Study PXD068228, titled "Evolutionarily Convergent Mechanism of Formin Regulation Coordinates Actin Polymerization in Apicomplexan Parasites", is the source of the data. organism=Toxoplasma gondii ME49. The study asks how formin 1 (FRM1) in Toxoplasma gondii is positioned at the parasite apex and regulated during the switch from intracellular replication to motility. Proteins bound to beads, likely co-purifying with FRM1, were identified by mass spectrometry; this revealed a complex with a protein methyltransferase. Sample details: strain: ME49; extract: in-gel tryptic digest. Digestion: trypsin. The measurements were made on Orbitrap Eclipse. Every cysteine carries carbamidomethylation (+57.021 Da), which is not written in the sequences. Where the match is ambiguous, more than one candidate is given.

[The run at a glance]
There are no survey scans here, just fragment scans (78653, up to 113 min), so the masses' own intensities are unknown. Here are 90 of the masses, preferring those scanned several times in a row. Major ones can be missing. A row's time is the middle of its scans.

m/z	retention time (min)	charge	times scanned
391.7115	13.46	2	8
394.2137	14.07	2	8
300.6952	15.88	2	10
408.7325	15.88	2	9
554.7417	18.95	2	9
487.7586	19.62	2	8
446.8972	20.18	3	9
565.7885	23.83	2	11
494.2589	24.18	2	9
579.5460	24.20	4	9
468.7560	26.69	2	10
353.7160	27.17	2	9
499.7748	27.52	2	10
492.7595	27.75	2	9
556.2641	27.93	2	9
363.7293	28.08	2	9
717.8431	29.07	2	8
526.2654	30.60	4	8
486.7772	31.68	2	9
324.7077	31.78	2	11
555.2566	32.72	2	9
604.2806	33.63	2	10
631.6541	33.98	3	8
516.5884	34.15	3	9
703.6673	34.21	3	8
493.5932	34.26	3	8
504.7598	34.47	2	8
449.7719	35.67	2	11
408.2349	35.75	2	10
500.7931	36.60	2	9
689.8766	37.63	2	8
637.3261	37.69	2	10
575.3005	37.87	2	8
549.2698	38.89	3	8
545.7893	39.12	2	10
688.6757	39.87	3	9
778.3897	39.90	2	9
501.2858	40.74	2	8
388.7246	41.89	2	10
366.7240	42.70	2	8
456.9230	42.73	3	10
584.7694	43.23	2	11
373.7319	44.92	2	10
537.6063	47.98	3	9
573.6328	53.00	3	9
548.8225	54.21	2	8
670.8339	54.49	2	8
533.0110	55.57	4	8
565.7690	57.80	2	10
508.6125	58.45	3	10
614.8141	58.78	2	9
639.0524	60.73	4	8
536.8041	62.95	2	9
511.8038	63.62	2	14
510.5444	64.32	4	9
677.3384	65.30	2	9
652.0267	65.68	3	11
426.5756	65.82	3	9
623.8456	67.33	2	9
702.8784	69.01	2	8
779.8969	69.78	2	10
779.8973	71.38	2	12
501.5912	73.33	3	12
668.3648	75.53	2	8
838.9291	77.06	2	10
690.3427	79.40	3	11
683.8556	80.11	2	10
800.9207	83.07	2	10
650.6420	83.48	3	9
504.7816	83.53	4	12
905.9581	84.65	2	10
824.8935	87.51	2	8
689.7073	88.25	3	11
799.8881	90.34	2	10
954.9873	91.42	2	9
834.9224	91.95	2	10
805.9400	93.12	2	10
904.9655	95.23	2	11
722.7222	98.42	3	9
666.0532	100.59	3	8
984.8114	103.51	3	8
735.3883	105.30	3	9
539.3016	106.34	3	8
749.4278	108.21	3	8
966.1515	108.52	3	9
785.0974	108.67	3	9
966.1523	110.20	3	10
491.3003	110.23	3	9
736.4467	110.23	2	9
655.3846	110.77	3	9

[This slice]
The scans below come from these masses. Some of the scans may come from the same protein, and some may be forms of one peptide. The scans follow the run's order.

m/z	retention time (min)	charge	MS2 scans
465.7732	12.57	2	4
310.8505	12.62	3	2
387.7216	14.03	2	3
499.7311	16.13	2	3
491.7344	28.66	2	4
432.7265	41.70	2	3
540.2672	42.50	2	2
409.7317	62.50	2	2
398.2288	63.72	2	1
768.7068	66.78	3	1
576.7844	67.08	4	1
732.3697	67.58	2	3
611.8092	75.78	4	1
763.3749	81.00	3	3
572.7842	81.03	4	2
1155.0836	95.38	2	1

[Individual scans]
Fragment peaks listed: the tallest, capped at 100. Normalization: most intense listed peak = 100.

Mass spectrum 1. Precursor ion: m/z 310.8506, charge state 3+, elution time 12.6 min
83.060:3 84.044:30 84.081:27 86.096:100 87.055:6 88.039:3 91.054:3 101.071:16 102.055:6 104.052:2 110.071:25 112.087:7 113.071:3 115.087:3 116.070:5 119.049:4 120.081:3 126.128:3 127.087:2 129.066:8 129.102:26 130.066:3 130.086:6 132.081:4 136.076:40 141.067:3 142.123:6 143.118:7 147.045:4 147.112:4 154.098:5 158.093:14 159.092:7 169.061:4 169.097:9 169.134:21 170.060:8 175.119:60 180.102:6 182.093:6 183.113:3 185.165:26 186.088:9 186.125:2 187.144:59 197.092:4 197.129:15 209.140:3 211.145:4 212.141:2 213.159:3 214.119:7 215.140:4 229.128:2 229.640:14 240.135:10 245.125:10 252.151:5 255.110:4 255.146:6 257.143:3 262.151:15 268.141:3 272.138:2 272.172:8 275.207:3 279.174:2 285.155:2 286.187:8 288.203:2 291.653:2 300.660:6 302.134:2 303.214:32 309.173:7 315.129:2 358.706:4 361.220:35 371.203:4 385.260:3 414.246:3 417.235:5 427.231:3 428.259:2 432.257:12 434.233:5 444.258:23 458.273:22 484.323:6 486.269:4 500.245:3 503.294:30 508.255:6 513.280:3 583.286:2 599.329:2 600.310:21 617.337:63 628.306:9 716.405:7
What it could be:
* TLVNAEKR, probability 99%
Marked peaks: y1 175.119; y2 303.214; y3 432.257; y4 503.294; y4(2+) 252.151; y5 617.337; y5(2+) 309.173; y6 716.405; y6(2+) 358.706; b2 215.140; y1-NH3 158.093; y2-NH3 286.187; y3-H2O 414.246; y4-NH3 486.269; y5-H2O 599.329; y5-NH3 600.310; y5-NH3(2+) 300.660; b2-H2O 197.129; a2 187.144; int. LV-CO 185.165; int. NA 186.088; int. VN-CO 186.125; int. LV 213.159; int. VN 214.119; int. VNA 285.155; int. NAE 315.129; immonium E-H2O 84.044; immonium K-NH3 84.081; immonium L/I 86.096; immonium N 87.055; immonium E 102.055; immonium R-NH3 112.087

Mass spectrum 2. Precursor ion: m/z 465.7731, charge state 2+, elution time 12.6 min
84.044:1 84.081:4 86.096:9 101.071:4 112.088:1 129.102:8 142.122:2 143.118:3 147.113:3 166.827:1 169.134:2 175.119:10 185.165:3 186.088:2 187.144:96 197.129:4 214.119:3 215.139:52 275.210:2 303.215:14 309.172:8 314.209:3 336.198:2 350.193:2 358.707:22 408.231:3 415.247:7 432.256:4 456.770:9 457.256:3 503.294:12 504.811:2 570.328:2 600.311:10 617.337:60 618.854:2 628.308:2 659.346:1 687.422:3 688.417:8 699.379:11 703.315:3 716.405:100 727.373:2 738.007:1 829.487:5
The same neutral mass as scan 1, in a different charge state and at about the same time. Shared peaks include that scan's y1, y2, y3, y4, y5, y5(2+), y6 and y6(2+).
What it could be:
* TLVNAEKR, probability 99%
Marked peaks: y1 175.119; y2 303.215; y3 432.256; y4 503.294; y5 617.337; y5(2+) 309.172; y6 716.405; y6(2+) 358.707; y7 829.487; y7(2+) 415.247; b2 215.139; b3 314.209; y5-NH3 600.311; y6-NH3 699.379; y6-NH3(2+) 350.193; b2-H2O 197.129; a2 187.144; precursor-H2O(2+) 456.770; precursor-NH3(2+) 457.256; int. NA 186.088; int. VN 214.119; immonium E-H2O 84.044; immonium K-NH3 84.081; immonium L/I 86.096; immonium R-NH3 112.088

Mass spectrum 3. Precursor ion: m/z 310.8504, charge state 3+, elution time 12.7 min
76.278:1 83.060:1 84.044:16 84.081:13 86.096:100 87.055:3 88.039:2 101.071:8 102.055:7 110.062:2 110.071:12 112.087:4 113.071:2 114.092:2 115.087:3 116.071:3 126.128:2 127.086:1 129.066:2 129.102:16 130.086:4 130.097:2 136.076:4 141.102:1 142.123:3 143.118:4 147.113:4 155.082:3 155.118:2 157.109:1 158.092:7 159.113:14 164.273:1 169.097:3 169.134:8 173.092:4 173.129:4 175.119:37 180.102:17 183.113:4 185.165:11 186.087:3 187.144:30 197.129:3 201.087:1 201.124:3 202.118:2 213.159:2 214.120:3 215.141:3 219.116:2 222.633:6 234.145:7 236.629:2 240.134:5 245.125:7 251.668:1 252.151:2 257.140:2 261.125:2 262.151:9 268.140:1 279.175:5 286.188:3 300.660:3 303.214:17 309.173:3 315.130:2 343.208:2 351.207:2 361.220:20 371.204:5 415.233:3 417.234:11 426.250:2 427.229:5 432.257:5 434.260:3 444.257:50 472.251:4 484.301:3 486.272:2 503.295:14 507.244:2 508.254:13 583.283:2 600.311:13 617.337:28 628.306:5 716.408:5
Same precursor as scan 1 and at about the same time. Recurring here: scan 1's y1, y2, y3, y4, y4(2+), y5, y5(2+) and y6.
What it could be:
* TLVNAEKR, probability 99%
Marked peaks: y1 175.119; y2 303.214; y3 432.257; y4 503.295; y4(2+) 252.151; y5 617.337; y5(2+) 309.173; y6 716.408; b2 215.141; y1-H2O 157.109; y1-NH3 158.092; y2-NH3 286.188; y3-NH3 415.233; y4-NH3 486.272; y5-NH3 600.311; y5-NH3(2+) 300.660; b2-H2O 197.129; a2 187.144; int. AE-CO 173.092; int. LV-CO 185.165; int. NA 186.087; int. AE 201.087; int. LV 213.159; int. VN 214.120; int. NAE 315.130; immonium E-H2O 84.044; immonium K-NH3 84.081; immonium L/I 86.096; immonium N 87.055; immonium E 102.055; immonium R-NH3 112.087

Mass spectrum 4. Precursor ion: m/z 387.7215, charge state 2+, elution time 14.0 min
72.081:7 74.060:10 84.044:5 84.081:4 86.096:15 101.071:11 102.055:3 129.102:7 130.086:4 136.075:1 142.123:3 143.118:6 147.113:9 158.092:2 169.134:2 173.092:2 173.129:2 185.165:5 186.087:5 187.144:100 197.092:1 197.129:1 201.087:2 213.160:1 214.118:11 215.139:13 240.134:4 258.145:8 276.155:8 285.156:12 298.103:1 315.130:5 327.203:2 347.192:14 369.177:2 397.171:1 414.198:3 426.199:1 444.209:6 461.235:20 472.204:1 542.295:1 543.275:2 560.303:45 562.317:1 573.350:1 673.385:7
Compared with scan 3, the neutral mass is about 156.10 Da lighter. Shared peaks include that scan's b2. Shifted by that mass: that scan's y2 to 147.113 (y1 here), y3 to 276.155 (y2 here), y4 to 347.192 (y3 here), y5 to 461.235 (y4 here), y6 to 560.303 (y5 here).
What it could be:
* TLVNAEK, probability 99%
Marked peaks: y1 147.113; y2 276.155; y3 347.192; y4 461.235; y5 560.303; y6 673.385; b2 215.139; y1-H2O 129.102; y1-NH3 130.086; y2-H2O 258.145; y4-NH3 444.209; y5-H2O 542.295; y5-NH3 543.275; b2-H2O 197.129; a1 74.060; a2 187.144; int. NA-CO 158.092; int. AE-CO 173.092; int. LV-CO 185.165; int. NA 186.087; int. AE 201.087; int. LV 213.160; int. VN 214.118; int. VNA 285.156; int. NAE 315.130; int. LVN 327.203; int. VNAE 414.198; immonium V 72.081; immonium E-H2O 84.044; immonium K-NH3 84.081; immonium L/I 86.096; immonium E 102.055

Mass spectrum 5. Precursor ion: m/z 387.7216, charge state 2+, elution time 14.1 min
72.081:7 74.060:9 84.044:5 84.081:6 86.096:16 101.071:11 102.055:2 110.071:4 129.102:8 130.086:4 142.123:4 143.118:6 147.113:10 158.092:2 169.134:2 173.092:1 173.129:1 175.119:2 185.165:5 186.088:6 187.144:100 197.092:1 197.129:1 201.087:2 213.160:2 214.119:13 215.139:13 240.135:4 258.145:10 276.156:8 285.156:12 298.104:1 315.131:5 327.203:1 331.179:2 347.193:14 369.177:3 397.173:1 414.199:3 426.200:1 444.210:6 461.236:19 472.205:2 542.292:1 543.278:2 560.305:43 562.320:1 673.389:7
Same precursor as scan 4 and at about the same time. Recurring here: that scan's b2, y1, y2, y3, y4, y5 and y6.
What it could be:
* TLVNAEK, probability 99%
Marked peaks: y1 147.113; y2 276.156; y3 347.193; y4 461.236; y5 560.305; y6 673.389; b2 215.139; y1-H2O 129.102; y1-NH3 130.086; y2-H2O 258.145; y4-NH3 444.210; y5-H2O 542.292; y5-NH3 543.278; b2-H2O 197.129; a1 74.060; a2 187.144; int. NA-CO 158.092; int. AE-CO 173.092; int. LV-CO 185.165; int. NA 186.088; int. AE 201.087; int. LV 213.160; int. VN 214.119; int. VNA 285.156; int. NAE 315.131; int. LVN 327.203; int. VNAE 414.199; immonium V 72.081; immonium E-H2O 84.044; immonium K-NH3 84.081; immonium L/I 86.096; immonium E 102.055

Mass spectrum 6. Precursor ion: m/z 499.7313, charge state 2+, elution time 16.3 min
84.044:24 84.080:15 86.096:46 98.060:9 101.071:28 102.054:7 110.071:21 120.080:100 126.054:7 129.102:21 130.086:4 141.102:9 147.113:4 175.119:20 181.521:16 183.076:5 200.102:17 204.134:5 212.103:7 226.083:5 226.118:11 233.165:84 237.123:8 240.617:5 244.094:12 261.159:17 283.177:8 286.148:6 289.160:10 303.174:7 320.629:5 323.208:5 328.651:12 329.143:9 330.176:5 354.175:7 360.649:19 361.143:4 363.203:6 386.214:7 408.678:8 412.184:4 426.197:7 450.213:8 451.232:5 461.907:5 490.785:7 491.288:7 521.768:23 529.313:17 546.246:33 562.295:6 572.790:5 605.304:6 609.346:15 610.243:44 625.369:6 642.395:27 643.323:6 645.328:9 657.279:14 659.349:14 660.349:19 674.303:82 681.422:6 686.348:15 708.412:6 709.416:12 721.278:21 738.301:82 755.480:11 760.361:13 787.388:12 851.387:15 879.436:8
What it could be:
* FLQCM[Oxidation]QR, probability 99%
Marked peaks: y1 175.119; y2 303.174; y3 450.213; y4 610.243; y5 738.301; y6 851.387; y6(2+) 426.197; b2 261.159; y2-NH3 286.148; y3-CH4SO 386.214; y4-CH4SO 546.246; y5-CH4SO 674.303; y5-NH3 721.278; y5-NH3(2+) 361.143; y6-CH4SO 787.388; a2 233.165; immonium Q-NH3 84.044; immonium L/I 86.096; immonium Q 101.071; immonium F 120.080
Probable second peptide in the scan: RPQAVGVQPGSAATR (3+, m/z 498.94): y6 562.295; b6 609.346; y7 659.349; b7 708.412

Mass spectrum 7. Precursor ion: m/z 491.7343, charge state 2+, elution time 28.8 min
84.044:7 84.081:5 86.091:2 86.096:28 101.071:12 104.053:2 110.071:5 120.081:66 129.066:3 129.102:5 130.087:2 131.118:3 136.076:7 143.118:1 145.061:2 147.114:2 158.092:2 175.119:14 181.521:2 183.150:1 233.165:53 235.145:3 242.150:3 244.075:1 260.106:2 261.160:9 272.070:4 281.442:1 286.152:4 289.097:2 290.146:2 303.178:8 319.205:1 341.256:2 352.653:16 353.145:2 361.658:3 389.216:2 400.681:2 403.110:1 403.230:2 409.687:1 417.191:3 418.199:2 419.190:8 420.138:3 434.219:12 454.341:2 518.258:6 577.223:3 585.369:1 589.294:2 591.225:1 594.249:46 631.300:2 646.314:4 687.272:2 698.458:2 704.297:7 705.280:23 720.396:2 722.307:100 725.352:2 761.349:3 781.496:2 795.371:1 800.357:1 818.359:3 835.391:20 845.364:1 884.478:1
Compared with scan 6, this peptide measures about 15.99 Da lighter. Shared peaks include that scan's b2, y1 and y2. Moved by the same mass, divided by the ion's charge: scan 6's y3 to 434.219, y4 to 594.249, y5 to 722.307, y6 to 835.391, y6(2+) to 418.199.
What it could be:
* FLQCMQR, probability 99%
Marked peaks: y1 175.119; y2 303.178; y3 434.219; y4 594.249; y5 722.307; y5(2+) 361.658; y6 835.391; y6(2+) 418.199; b2 261.160; b3 389.216; y1-NH3 158.092; y2-NH3 286.152; y3-NH3 417.191; y4-NH3 577.223; y5-NH3 705.280; y5-NH3(2+) 353.145; y6-NH3 818.359; y6-NH3(2+) 409.687; a2 233.165; int. LQ 242.150; int. MQ 260.106; int. QC 289.097; int. QCM 420.138; immonium Q-NH3 84.044; immonium L/I 86.096; immonium Q 101.071; immonium M 104.053; immonium F 120.081

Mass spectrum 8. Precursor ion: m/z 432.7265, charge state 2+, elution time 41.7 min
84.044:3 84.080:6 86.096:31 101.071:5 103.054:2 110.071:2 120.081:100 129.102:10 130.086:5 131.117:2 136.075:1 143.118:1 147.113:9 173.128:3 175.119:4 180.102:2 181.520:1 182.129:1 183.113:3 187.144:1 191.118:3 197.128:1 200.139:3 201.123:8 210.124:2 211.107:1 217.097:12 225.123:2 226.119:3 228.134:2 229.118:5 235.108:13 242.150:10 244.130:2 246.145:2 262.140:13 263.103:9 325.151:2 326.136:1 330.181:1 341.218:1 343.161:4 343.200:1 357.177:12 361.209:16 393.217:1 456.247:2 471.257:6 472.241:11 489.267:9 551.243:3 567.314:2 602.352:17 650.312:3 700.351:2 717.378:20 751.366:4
What it could be:
* FDIQVDK, probability 99%
Marked peaks: y1 147.113; y2 262.140; y3 361.209; y4 489.267; y5 602.352; y6 717.378; b2 263.103; y1-H2O 129.102; y1-NH3 130.086; y2-H2O 244.130; y3-H2O 343.200; y4-H2O 471.257; y4-NH3 472.241; y6-NH3 700.351; a2 235.108; int. QV-CO 200.139; int. DI-CO 201.123; int. QV 228.134; int. DI 229.118; int. IQ 242.150; int. IQV 341.218; int. QVD 343.161; int. DIQ 357.177; int. DIQV 456.247; immonium Q-NH3 84.044; immonium K-NH3 84.080; immonium L/I 86.096; immonium Q 101.071; immonium F 120.081

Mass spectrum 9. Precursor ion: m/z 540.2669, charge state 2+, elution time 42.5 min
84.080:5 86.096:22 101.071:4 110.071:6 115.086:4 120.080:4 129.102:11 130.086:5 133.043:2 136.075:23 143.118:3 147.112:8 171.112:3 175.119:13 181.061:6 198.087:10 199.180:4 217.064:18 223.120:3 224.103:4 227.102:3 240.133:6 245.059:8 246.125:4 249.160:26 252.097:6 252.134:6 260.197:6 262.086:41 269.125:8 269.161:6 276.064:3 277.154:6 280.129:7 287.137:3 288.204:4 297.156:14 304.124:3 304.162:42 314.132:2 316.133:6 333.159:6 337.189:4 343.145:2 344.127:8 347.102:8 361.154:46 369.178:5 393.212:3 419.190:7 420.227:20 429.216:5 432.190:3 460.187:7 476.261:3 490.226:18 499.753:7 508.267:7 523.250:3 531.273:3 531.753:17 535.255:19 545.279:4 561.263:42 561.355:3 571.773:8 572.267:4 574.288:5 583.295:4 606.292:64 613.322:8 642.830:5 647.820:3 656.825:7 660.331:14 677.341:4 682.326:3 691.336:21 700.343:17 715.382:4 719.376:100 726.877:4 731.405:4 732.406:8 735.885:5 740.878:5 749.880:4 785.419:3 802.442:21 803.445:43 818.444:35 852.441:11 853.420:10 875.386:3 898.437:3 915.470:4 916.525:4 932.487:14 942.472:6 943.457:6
What it could be:
* M[Oxidation]NVLADCLK, probability 99%
Marked peaks: y1 147.112; y2 260.197; y3 420.227; y4 535.255; y5 606.292; y6 719.376; y7 818.444; y8 932.487; b2 262.086; b3 361.154; b5 545.279; y1-H2O 129.102; y1-NH3 130.086; b2-CH4SO 198.087; b2-NH3 245.059; b3-CH4SO 297.156; b3-H2O 343.145; b3-NH3 344.127; a3 333.159; precursor-CH4SO(2+) 508.267; precursor-NH3(2+) 531.753; int. ADC 347.102; int. LADC 460.187; immonium K-NH3 84.080; immonium L/I 86.096; immonium C(cam) 133.043

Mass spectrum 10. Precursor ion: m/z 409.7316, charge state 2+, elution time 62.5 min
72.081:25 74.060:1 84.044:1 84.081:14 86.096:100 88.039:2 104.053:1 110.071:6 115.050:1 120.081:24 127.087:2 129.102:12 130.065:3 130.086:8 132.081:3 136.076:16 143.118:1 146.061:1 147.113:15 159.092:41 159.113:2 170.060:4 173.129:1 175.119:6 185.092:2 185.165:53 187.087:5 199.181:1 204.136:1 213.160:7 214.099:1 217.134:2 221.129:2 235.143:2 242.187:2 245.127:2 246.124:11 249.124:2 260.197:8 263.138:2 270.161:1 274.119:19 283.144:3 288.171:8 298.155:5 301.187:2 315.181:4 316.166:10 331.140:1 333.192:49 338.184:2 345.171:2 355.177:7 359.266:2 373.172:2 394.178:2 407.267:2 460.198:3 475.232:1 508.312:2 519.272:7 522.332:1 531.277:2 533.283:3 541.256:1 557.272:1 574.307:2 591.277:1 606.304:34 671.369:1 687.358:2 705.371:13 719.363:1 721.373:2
What it could be:
* LVSAWSR, probability 30%
* other, probability 70%
Marked peaks: y1 175.119; y4 519.272; y5 606.304; y6 705.371; b2 213.160; y2-NH3 245.127; y6-H2O 687.358; a2 185.165; int. WS-CO 246.124; int. WS 274.119; immonium V 72.081; immonium L/I 86.096; immonium W 159.092

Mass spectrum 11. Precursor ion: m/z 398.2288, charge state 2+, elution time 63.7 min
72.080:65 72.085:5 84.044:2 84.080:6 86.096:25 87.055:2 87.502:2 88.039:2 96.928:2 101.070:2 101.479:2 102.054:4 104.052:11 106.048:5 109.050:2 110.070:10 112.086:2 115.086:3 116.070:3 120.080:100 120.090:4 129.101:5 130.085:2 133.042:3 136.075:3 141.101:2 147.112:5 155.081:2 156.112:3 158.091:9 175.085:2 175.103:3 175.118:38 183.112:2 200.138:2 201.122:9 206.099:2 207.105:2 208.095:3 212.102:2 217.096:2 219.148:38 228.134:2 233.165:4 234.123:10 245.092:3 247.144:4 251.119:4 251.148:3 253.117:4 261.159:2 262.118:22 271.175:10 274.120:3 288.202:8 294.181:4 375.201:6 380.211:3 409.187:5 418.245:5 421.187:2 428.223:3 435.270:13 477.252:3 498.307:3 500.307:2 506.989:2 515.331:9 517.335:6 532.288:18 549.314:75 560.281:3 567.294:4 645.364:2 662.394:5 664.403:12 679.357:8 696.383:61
What it could be:
* VFGGFLR, probability 75%
* other, probability 25%
Marked peaks: y1 175.118; y2 288.202; y3 435.270; y5 549.314; y6 696.383; b2 247.144; y1-NH3 158.091; y2-NH3 271.175; y3-NH3 418.245; y5-NH3 532.288; y6-NH3 679.357; a2 219.148; int. FL-CO 233.165; int. FL 261.159; int. FGG 262.118; int. GGFL 375.201; int. FGGF 409.187; immonium V 72.080; immonium L/I 86.096; immonium R-NH3 112.086; immonium F 120.080

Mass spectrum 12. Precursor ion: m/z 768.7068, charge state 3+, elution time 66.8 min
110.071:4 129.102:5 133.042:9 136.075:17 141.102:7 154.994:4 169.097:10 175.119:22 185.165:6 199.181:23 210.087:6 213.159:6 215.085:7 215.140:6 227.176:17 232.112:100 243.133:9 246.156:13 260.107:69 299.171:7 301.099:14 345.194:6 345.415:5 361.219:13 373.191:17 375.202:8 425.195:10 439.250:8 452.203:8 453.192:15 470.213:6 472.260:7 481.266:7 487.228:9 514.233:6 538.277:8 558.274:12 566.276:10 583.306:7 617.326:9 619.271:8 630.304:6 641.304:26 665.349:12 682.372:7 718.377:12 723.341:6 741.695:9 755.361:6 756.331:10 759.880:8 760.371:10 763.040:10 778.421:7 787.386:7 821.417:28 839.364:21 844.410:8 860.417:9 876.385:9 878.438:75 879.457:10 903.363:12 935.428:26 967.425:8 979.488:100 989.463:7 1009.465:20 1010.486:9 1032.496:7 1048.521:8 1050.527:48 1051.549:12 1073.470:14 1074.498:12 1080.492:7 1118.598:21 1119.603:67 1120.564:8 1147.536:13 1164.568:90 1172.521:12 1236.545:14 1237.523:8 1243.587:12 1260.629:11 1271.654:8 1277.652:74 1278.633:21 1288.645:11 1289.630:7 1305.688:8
What it could be:
* QFGHLVLTTAYGIM[Oxidation]DHEEAR, probability 99%
Marked peaks: y1 175.119; y2 246.156; y3 375.202; y5 641.304; y6 756.331; y7 903.363; y9 1073.470; y10 1236.545; b4 470.213; b5 583.306; b6 682.372; b12 1288.645; y7-CH4SO 839.364; b4-H2O 452.203; b4-NH3 453.192; b5-NH3 566.276; b6-NH3 665.349; b7-NH3 778.421; b8-NH3 879.457; b10-NH3 1051.549; b12-NH3 1271.654; precursor-NH3(3+) 763.040; immonium H 110.071; immonium Y 136.075

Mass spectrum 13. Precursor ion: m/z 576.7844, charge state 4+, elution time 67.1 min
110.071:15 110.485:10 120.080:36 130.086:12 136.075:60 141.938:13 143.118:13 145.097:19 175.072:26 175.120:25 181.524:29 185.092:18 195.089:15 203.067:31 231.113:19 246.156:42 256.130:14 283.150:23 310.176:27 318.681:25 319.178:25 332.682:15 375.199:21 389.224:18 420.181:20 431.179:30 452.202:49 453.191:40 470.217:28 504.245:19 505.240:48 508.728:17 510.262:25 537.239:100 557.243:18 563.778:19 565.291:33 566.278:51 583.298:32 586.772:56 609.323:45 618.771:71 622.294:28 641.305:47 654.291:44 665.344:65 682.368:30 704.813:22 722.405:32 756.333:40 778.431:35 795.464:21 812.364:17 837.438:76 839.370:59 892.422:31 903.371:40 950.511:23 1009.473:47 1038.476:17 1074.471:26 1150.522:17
The same neutral mass as scan 12, in a different charge state and at about the same time. The peaks in common include scan 12's b5, b6, y1, y2, y3, y5, y6 and y7.
What it could be:
* QFGHLVLTTAYGIM[Oxidation]DHEEAR, probability 99%
Marked peaks: y1 175.120; y2 246.156; y3 375.199; y4 504.245; y5 641.305; y6 756.333; y7 903.371; y8(2+) 508.728; y9(2+) 537.239; y10(2+) 618.771; y11(2+) 654.291; y12(2+) 704.813; b4 470.217; b5 583.298; b6 682.368; b7 795.464; y7-CH4SO 839.370; y9-CH4SO 1009.473; y9-CH4SO(2+) 505.240; y10-CH4SO(2+) 586.772; y11-CH4SO(2+) 622.294; b4-H2O 452.202; b4-NH3 453.191; b5-H2O 565.291; b5-NH3 566.278; b5-H2O(2+) 283.150; b6-NH3 665.344; b6-H2O(2+) 332.682; b7-NH3 778.431; b7-H2O(2+) 389.224; b16-NH3(2+) 892.422; int. GH 195.089; immonium H 110.071; immonium F 120.080; immonium Y 136.075
Probable second peptide in the scan: DSLDIVAEYK (2+, m/z 576.79): b2 203.067; y2 310.176; b4 431.179; y4 510.262; y5 609.323; y7 837.438

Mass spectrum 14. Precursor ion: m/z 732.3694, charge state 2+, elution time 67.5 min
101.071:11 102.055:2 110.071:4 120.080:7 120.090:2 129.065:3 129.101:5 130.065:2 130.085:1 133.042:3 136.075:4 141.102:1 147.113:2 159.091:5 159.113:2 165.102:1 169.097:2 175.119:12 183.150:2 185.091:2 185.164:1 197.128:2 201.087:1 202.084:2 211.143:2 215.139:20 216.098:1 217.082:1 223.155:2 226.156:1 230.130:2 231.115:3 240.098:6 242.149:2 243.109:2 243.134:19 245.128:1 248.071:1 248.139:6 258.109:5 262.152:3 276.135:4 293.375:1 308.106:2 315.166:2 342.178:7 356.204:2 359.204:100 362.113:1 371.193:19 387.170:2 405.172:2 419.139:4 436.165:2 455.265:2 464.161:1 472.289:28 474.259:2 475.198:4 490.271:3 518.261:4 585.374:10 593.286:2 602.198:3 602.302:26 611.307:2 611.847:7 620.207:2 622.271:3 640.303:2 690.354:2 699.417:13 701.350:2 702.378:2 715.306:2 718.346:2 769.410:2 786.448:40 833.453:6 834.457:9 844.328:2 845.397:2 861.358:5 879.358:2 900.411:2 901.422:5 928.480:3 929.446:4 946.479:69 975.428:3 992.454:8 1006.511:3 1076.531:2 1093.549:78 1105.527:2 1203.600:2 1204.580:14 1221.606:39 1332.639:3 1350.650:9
What it could be:
* IEQFCSNLLPSR, probability 99%
Marked peaks: y1 175.119; y2 262.152; y3 359.204; y4 472.289; y5 585.374; y6 699.417; y7 786.448; y8 946.479; y9 1093.549; y10 1221.606; y10(2+) 611.307; y11 1350.650; b2 243.134; b3 371.193; b4 518.261; b8 992.454; b9 1105.527; y3-NH3 342.178; y4-NH3 455.265; y8-NH3 929.446; y9-NH3 1076.531; y10-H2O 1203.600; y10-NH3 1204.580; y10-H2O(2+) 602.302; y11-H2O 1332.639; b7-H2O 861.358; b8-NH3 975.428; a2 215.139; a4 490.271; int. LP-CO 183.150; int. PS 185.091; int. SN 202.084; int. LP 211.143; int. EQ-H2O 240.098; int. CS 248.071; int. QF-CO 248.139; int. EQ 258.109; int. QF 276.135; int. FC 308.106; int. SNL 315.166; int. CSN 362.113; int. QFC 436.165; int. CSNL 475.198; immonium Q 101.071; immonium E 102.055; immonium F 120.080; immonium C(cam) 133.042

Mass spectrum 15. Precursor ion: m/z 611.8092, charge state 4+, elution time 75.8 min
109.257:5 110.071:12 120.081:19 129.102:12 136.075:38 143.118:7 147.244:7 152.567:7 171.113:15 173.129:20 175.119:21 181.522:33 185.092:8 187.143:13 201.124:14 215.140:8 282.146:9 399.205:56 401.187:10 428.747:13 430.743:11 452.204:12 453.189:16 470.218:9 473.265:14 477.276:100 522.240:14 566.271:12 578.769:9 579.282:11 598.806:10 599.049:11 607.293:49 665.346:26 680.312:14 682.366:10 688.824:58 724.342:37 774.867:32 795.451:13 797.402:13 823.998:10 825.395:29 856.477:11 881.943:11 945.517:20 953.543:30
Compared with scan 13, this peptide measures about 140.10 Da heavier. Recurring here: that scan's b4, b6, b7 and y1. Shifted by that mass, divided by the ion's charge: that scan's y9(2+) to 607.293 (y10(2+) here), y10(2+) to 688.824 (y11(2+) here), y11(2+) to 724.342 (y12(2+) here), y12(2+) to 774.867 (y13(2+) here).
What it could be:
* QFGHLVLTTAYGIMDHEEARR, probability 99%
Marked peaks: y1 175.119; y6 797.402; y6(2+) 399.205; y8(2+) 522.240; y10(2+) 607.293; y11(2+) 688.824; y12(2+) 724.342; y13(2+) 774.867; y14(2+) 825.395; y15(2+) 881.943; b4 470.218; b6 682.366; b7 795.451; y11-NH3(2+) 680.312; b4-H2O 452.204; b4-NH3 453.189; b5-NH3 566.271; b6-NH3 665.346; int. GI-CO 143.118; int. GI 171.113; int. LT-CO 187.143; int. LT 215.140; immonium H 110.071; immonium F 120.081; immonium Y 136.075

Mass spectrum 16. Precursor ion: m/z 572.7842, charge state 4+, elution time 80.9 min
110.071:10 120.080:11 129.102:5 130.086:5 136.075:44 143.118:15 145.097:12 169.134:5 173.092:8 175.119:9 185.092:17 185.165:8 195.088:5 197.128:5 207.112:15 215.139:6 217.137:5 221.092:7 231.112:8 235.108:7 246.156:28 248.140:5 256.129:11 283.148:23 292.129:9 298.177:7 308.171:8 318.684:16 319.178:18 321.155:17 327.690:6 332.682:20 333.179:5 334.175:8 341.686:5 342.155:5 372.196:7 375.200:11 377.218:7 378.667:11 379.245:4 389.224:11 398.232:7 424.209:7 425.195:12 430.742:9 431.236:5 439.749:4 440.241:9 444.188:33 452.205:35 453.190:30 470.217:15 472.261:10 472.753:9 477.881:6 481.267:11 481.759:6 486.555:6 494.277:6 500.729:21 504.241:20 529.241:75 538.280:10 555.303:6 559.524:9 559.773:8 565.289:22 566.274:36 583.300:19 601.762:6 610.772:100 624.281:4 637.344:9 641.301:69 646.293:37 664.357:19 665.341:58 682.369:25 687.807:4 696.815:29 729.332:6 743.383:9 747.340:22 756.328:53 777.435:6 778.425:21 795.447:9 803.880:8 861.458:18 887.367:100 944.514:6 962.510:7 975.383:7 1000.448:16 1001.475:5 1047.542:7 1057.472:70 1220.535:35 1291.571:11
Relative to scan 12, the neutral mass is about 15.99 Da lighter. Shared peaks include scan 12's b4, b5, b6, y1, y2, y3, y5 and y6. Moved by the same mass: that scan's y7 to 887.367, y9 to 1057.472, y10 to 1220.535.
What it could be:
* QFGHLVLTTAYGIMDHEEAR, probability 99%
Marked peaks: y1 175.119; y2 246.156; y3 375.200; y4 504.241; y5 641.301; y5(2+) 321.155; y6 756.328; y6(2+) 378.667; y7 887.367; y7(2+) 444.188; y8 1000.448; y8(2+) 500.729; y9 1057.472; y9(2+) 529.241; y10 1220.535; y10(2+) 610.772; y11 1291.571; y11(2+) 646.293; y12(2+) 696.815; y13(2+) 747.340; y14(2+) 803.880; b4 470.217; b5 583.300; b6 682.369; b6(2+) 341.686; b7 795.447; b7(2+) 398.232; y5-NH3 624.281; y10-H2O(2+) 601.762; y12-H2O(2+) 687.807; b4-H2O 452.205; b4-NH3 453.190; b5-H2O 565.289; b5-NH3 566.274; b5-H2O(2+) 283.148; b6-H2O 664.357; b6-NH3 665.341; b6-H2O(2+) 332.682; b6-NH3(2+) 333.179; b7-H2O 777.435; b7-NH3 778.425; b7-H2O(2+) 389.224; b8-H2O(2+) 439.749; b8-NH3(2+) 440.241; a2 248.140; a5 555.303; int. TA-CO 145.097; int. TA 173.092; int. GH 195.088; int. LT-H2O 197.128; int. AY-CO 207.112; int. LT 215.139; int. YG 221.092; int. AY 235.108; int. AYG 292.129; int. GHL 308.171; int. YGI 334.175; int. FGH 342.155; immonium H 110.071; immonium F 120.080; immonium Y 136.075

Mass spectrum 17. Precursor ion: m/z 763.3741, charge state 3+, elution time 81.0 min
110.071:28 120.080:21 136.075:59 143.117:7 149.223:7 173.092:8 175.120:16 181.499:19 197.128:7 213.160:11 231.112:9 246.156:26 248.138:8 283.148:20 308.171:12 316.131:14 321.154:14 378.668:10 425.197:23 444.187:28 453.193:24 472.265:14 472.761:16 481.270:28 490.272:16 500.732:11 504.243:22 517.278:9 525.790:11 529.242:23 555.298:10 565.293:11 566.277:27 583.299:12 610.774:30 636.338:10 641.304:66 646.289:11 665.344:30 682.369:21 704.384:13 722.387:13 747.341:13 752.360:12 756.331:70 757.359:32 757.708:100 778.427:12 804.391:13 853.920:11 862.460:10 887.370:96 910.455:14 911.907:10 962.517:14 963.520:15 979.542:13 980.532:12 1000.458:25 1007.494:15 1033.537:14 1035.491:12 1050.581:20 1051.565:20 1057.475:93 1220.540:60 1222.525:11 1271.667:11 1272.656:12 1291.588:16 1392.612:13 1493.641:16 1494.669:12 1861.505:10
Same neutral mass as scan 16, at another charge and at about the same time. Shared peaks include that scan's y8(2+), y9, y9(2+), y10, y10(2+), y11, y11(2+) and y13(2+).
What it could be:
* QFGHLVLTTAYGIMDHEEAR, probability 99%
Marked peaks: y1 175.120; y2 246.156; y4 504.243; y5 641.304; y5(2+) 321.154; y6 756.331; y6(2+) 378.668; y7 887.370; y7(2+) 444.187; y8 1000.458; y8(2+) 500.732; y9 1057.475; y9(2+) 529.242; y10 1220.540; y10(2+) 610.774; y11 1291.588; y11(2+) 646.289; y12 1392.612; y13(2+) 747.341; b5 583.299; b6 682.369; b3-NH3 316.131; b4-NH3 453.193; b5-H2O 565.293; b5-NH3 566.277; b5-H2O(2+) 283.148; b6-NH3 665.344; b7-NH3 778.427; b9-H2O 979.542; b9-NH3 980.532; b9-H2O(2+) 490.272; b10-H2O 1050.581; b10-NH3 1051.565; b10-H2O(2+) 525.790; a2 248.138; precursor-NH3(3+) 757.708; int. TA 173.092; int. LV 213.160; int. GHL 308.171; immonium H 110.071; immonium F 120.080; immonium Y 136.075

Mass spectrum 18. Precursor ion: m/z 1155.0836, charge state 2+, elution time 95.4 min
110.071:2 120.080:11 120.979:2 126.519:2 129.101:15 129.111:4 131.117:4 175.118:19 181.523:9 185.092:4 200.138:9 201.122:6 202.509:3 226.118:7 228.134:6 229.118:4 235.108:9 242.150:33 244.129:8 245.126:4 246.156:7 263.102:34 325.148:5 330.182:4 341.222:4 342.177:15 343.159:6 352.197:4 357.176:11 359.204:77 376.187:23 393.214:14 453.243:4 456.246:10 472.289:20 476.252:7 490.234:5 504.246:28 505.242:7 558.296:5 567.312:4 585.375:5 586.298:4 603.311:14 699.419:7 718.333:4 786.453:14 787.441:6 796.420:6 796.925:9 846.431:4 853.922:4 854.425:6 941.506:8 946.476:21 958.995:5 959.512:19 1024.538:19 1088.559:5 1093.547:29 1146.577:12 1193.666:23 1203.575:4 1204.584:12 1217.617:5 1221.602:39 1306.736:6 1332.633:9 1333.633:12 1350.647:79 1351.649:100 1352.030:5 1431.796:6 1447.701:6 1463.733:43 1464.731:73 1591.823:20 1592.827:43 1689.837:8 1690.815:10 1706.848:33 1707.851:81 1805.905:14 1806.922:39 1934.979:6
Compared with scan 14, the neutral mass is about 845.43 Da heavier. The peaks in common include that scan's y4, y5, y6, y7, y8, y9, y10 and y11. Shifted by that mass: scan 14's b2 to 1088.559 (b9 here).
What it could be:
* FDIQVDKIEQFCSNLLPSR, probability 99%
Marked peaks: y1 175.118; y3 359.204; y4 472.289; y5 585.375; y6 699.419; y7 786.453; y8 946.476; y9 1093.547; y10 1221.602; y11 1350.647; y12 1463.733; y13 1591.823; y13(2+) 796.420; y14 1706.848; y14(2+) 853.922; y15 1805.905; b2 263.102; b3 376.187; b4 504.246; b5 603.311; b6 718.333; b7 846.431; b8 959.512; b9 1088.559; y2-NH3 245.126; y3-NH3 342.177; y10-H2O 1203.575; y10-NH3 1204.584; y11-H2O 1332.633; y11-NH3 1333.633; y14-NH3 1689.837; b8-H2O 941.506; a2 235.108; a4 476.252; precursor-NH3(2+) 1146.577; int. PS 185.092; int. QV-CO 200.138; int. DI-CO 201.122; int. QV 228.134; int. DI 229.118; int. IQ 242.150; int. DK 244.129; int. QVD 343.159; int. DIQ 357.176; int. DIQV 456.246; immonium F 120.080; y13(2+) M+1 796.925; y14(2+) M+1 854.425; y11 M+1 1351.649; y12 M+1 1464.731

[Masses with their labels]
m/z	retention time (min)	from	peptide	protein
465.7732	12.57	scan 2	TLVNAEKR	RPS15A
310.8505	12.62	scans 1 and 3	TLVNAEKR	RPS15A
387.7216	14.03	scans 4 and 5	TLVNAEK	RPS15A
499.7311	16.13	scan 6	FLQCM[Oxidation]QR	RPS15A
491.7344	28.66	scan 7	FLQCMQR	RPS15A
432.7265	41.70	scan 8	FDIQVDK	RPS15A
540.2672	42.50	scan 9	M[Oxidation]NVLADCLK	RPS15A
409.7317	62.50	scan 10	LVSAWSR (only a guess)	phosphoethanolamine N-methyltransferase (A0A125YLP0), if the peptide is right
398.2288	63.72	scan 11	VFGGFLR (uncertain)	-
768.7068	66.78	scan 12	QFGHLVLTTAYGIM[Oxidation]DHEEAR	RPS15A
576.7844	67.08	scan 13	QFGHLVLTTAYGIM[Oxidation]DHEEAR	RPS15A
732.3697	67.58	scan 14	IEQFCSNLLPSR	RPS15A
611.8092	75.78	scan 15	QFGHLVLTTAYGIMDHEEARR	RPS15A
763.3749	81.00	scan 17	QFGHLVLTTAYGIMDHEEAR	RPS15A
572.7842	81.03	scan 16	QFGHLVLTTAYGIMDHEEAR	RPS15A
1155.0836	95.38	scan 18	FDIQVDKIEQFCSNLLPSR	RPS15A

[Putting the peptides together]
- Scans 1, 2, 3, 4, 5, 6, 7, 8, 9, 12, 13, 14, 15, 16, 17 and 18: 9 peptides of Ribosomal protein RPS15A (RPS15A, A0A125YJX2). These scans cover residues 105-121, 138-144 and 180-219 of its 231 residues.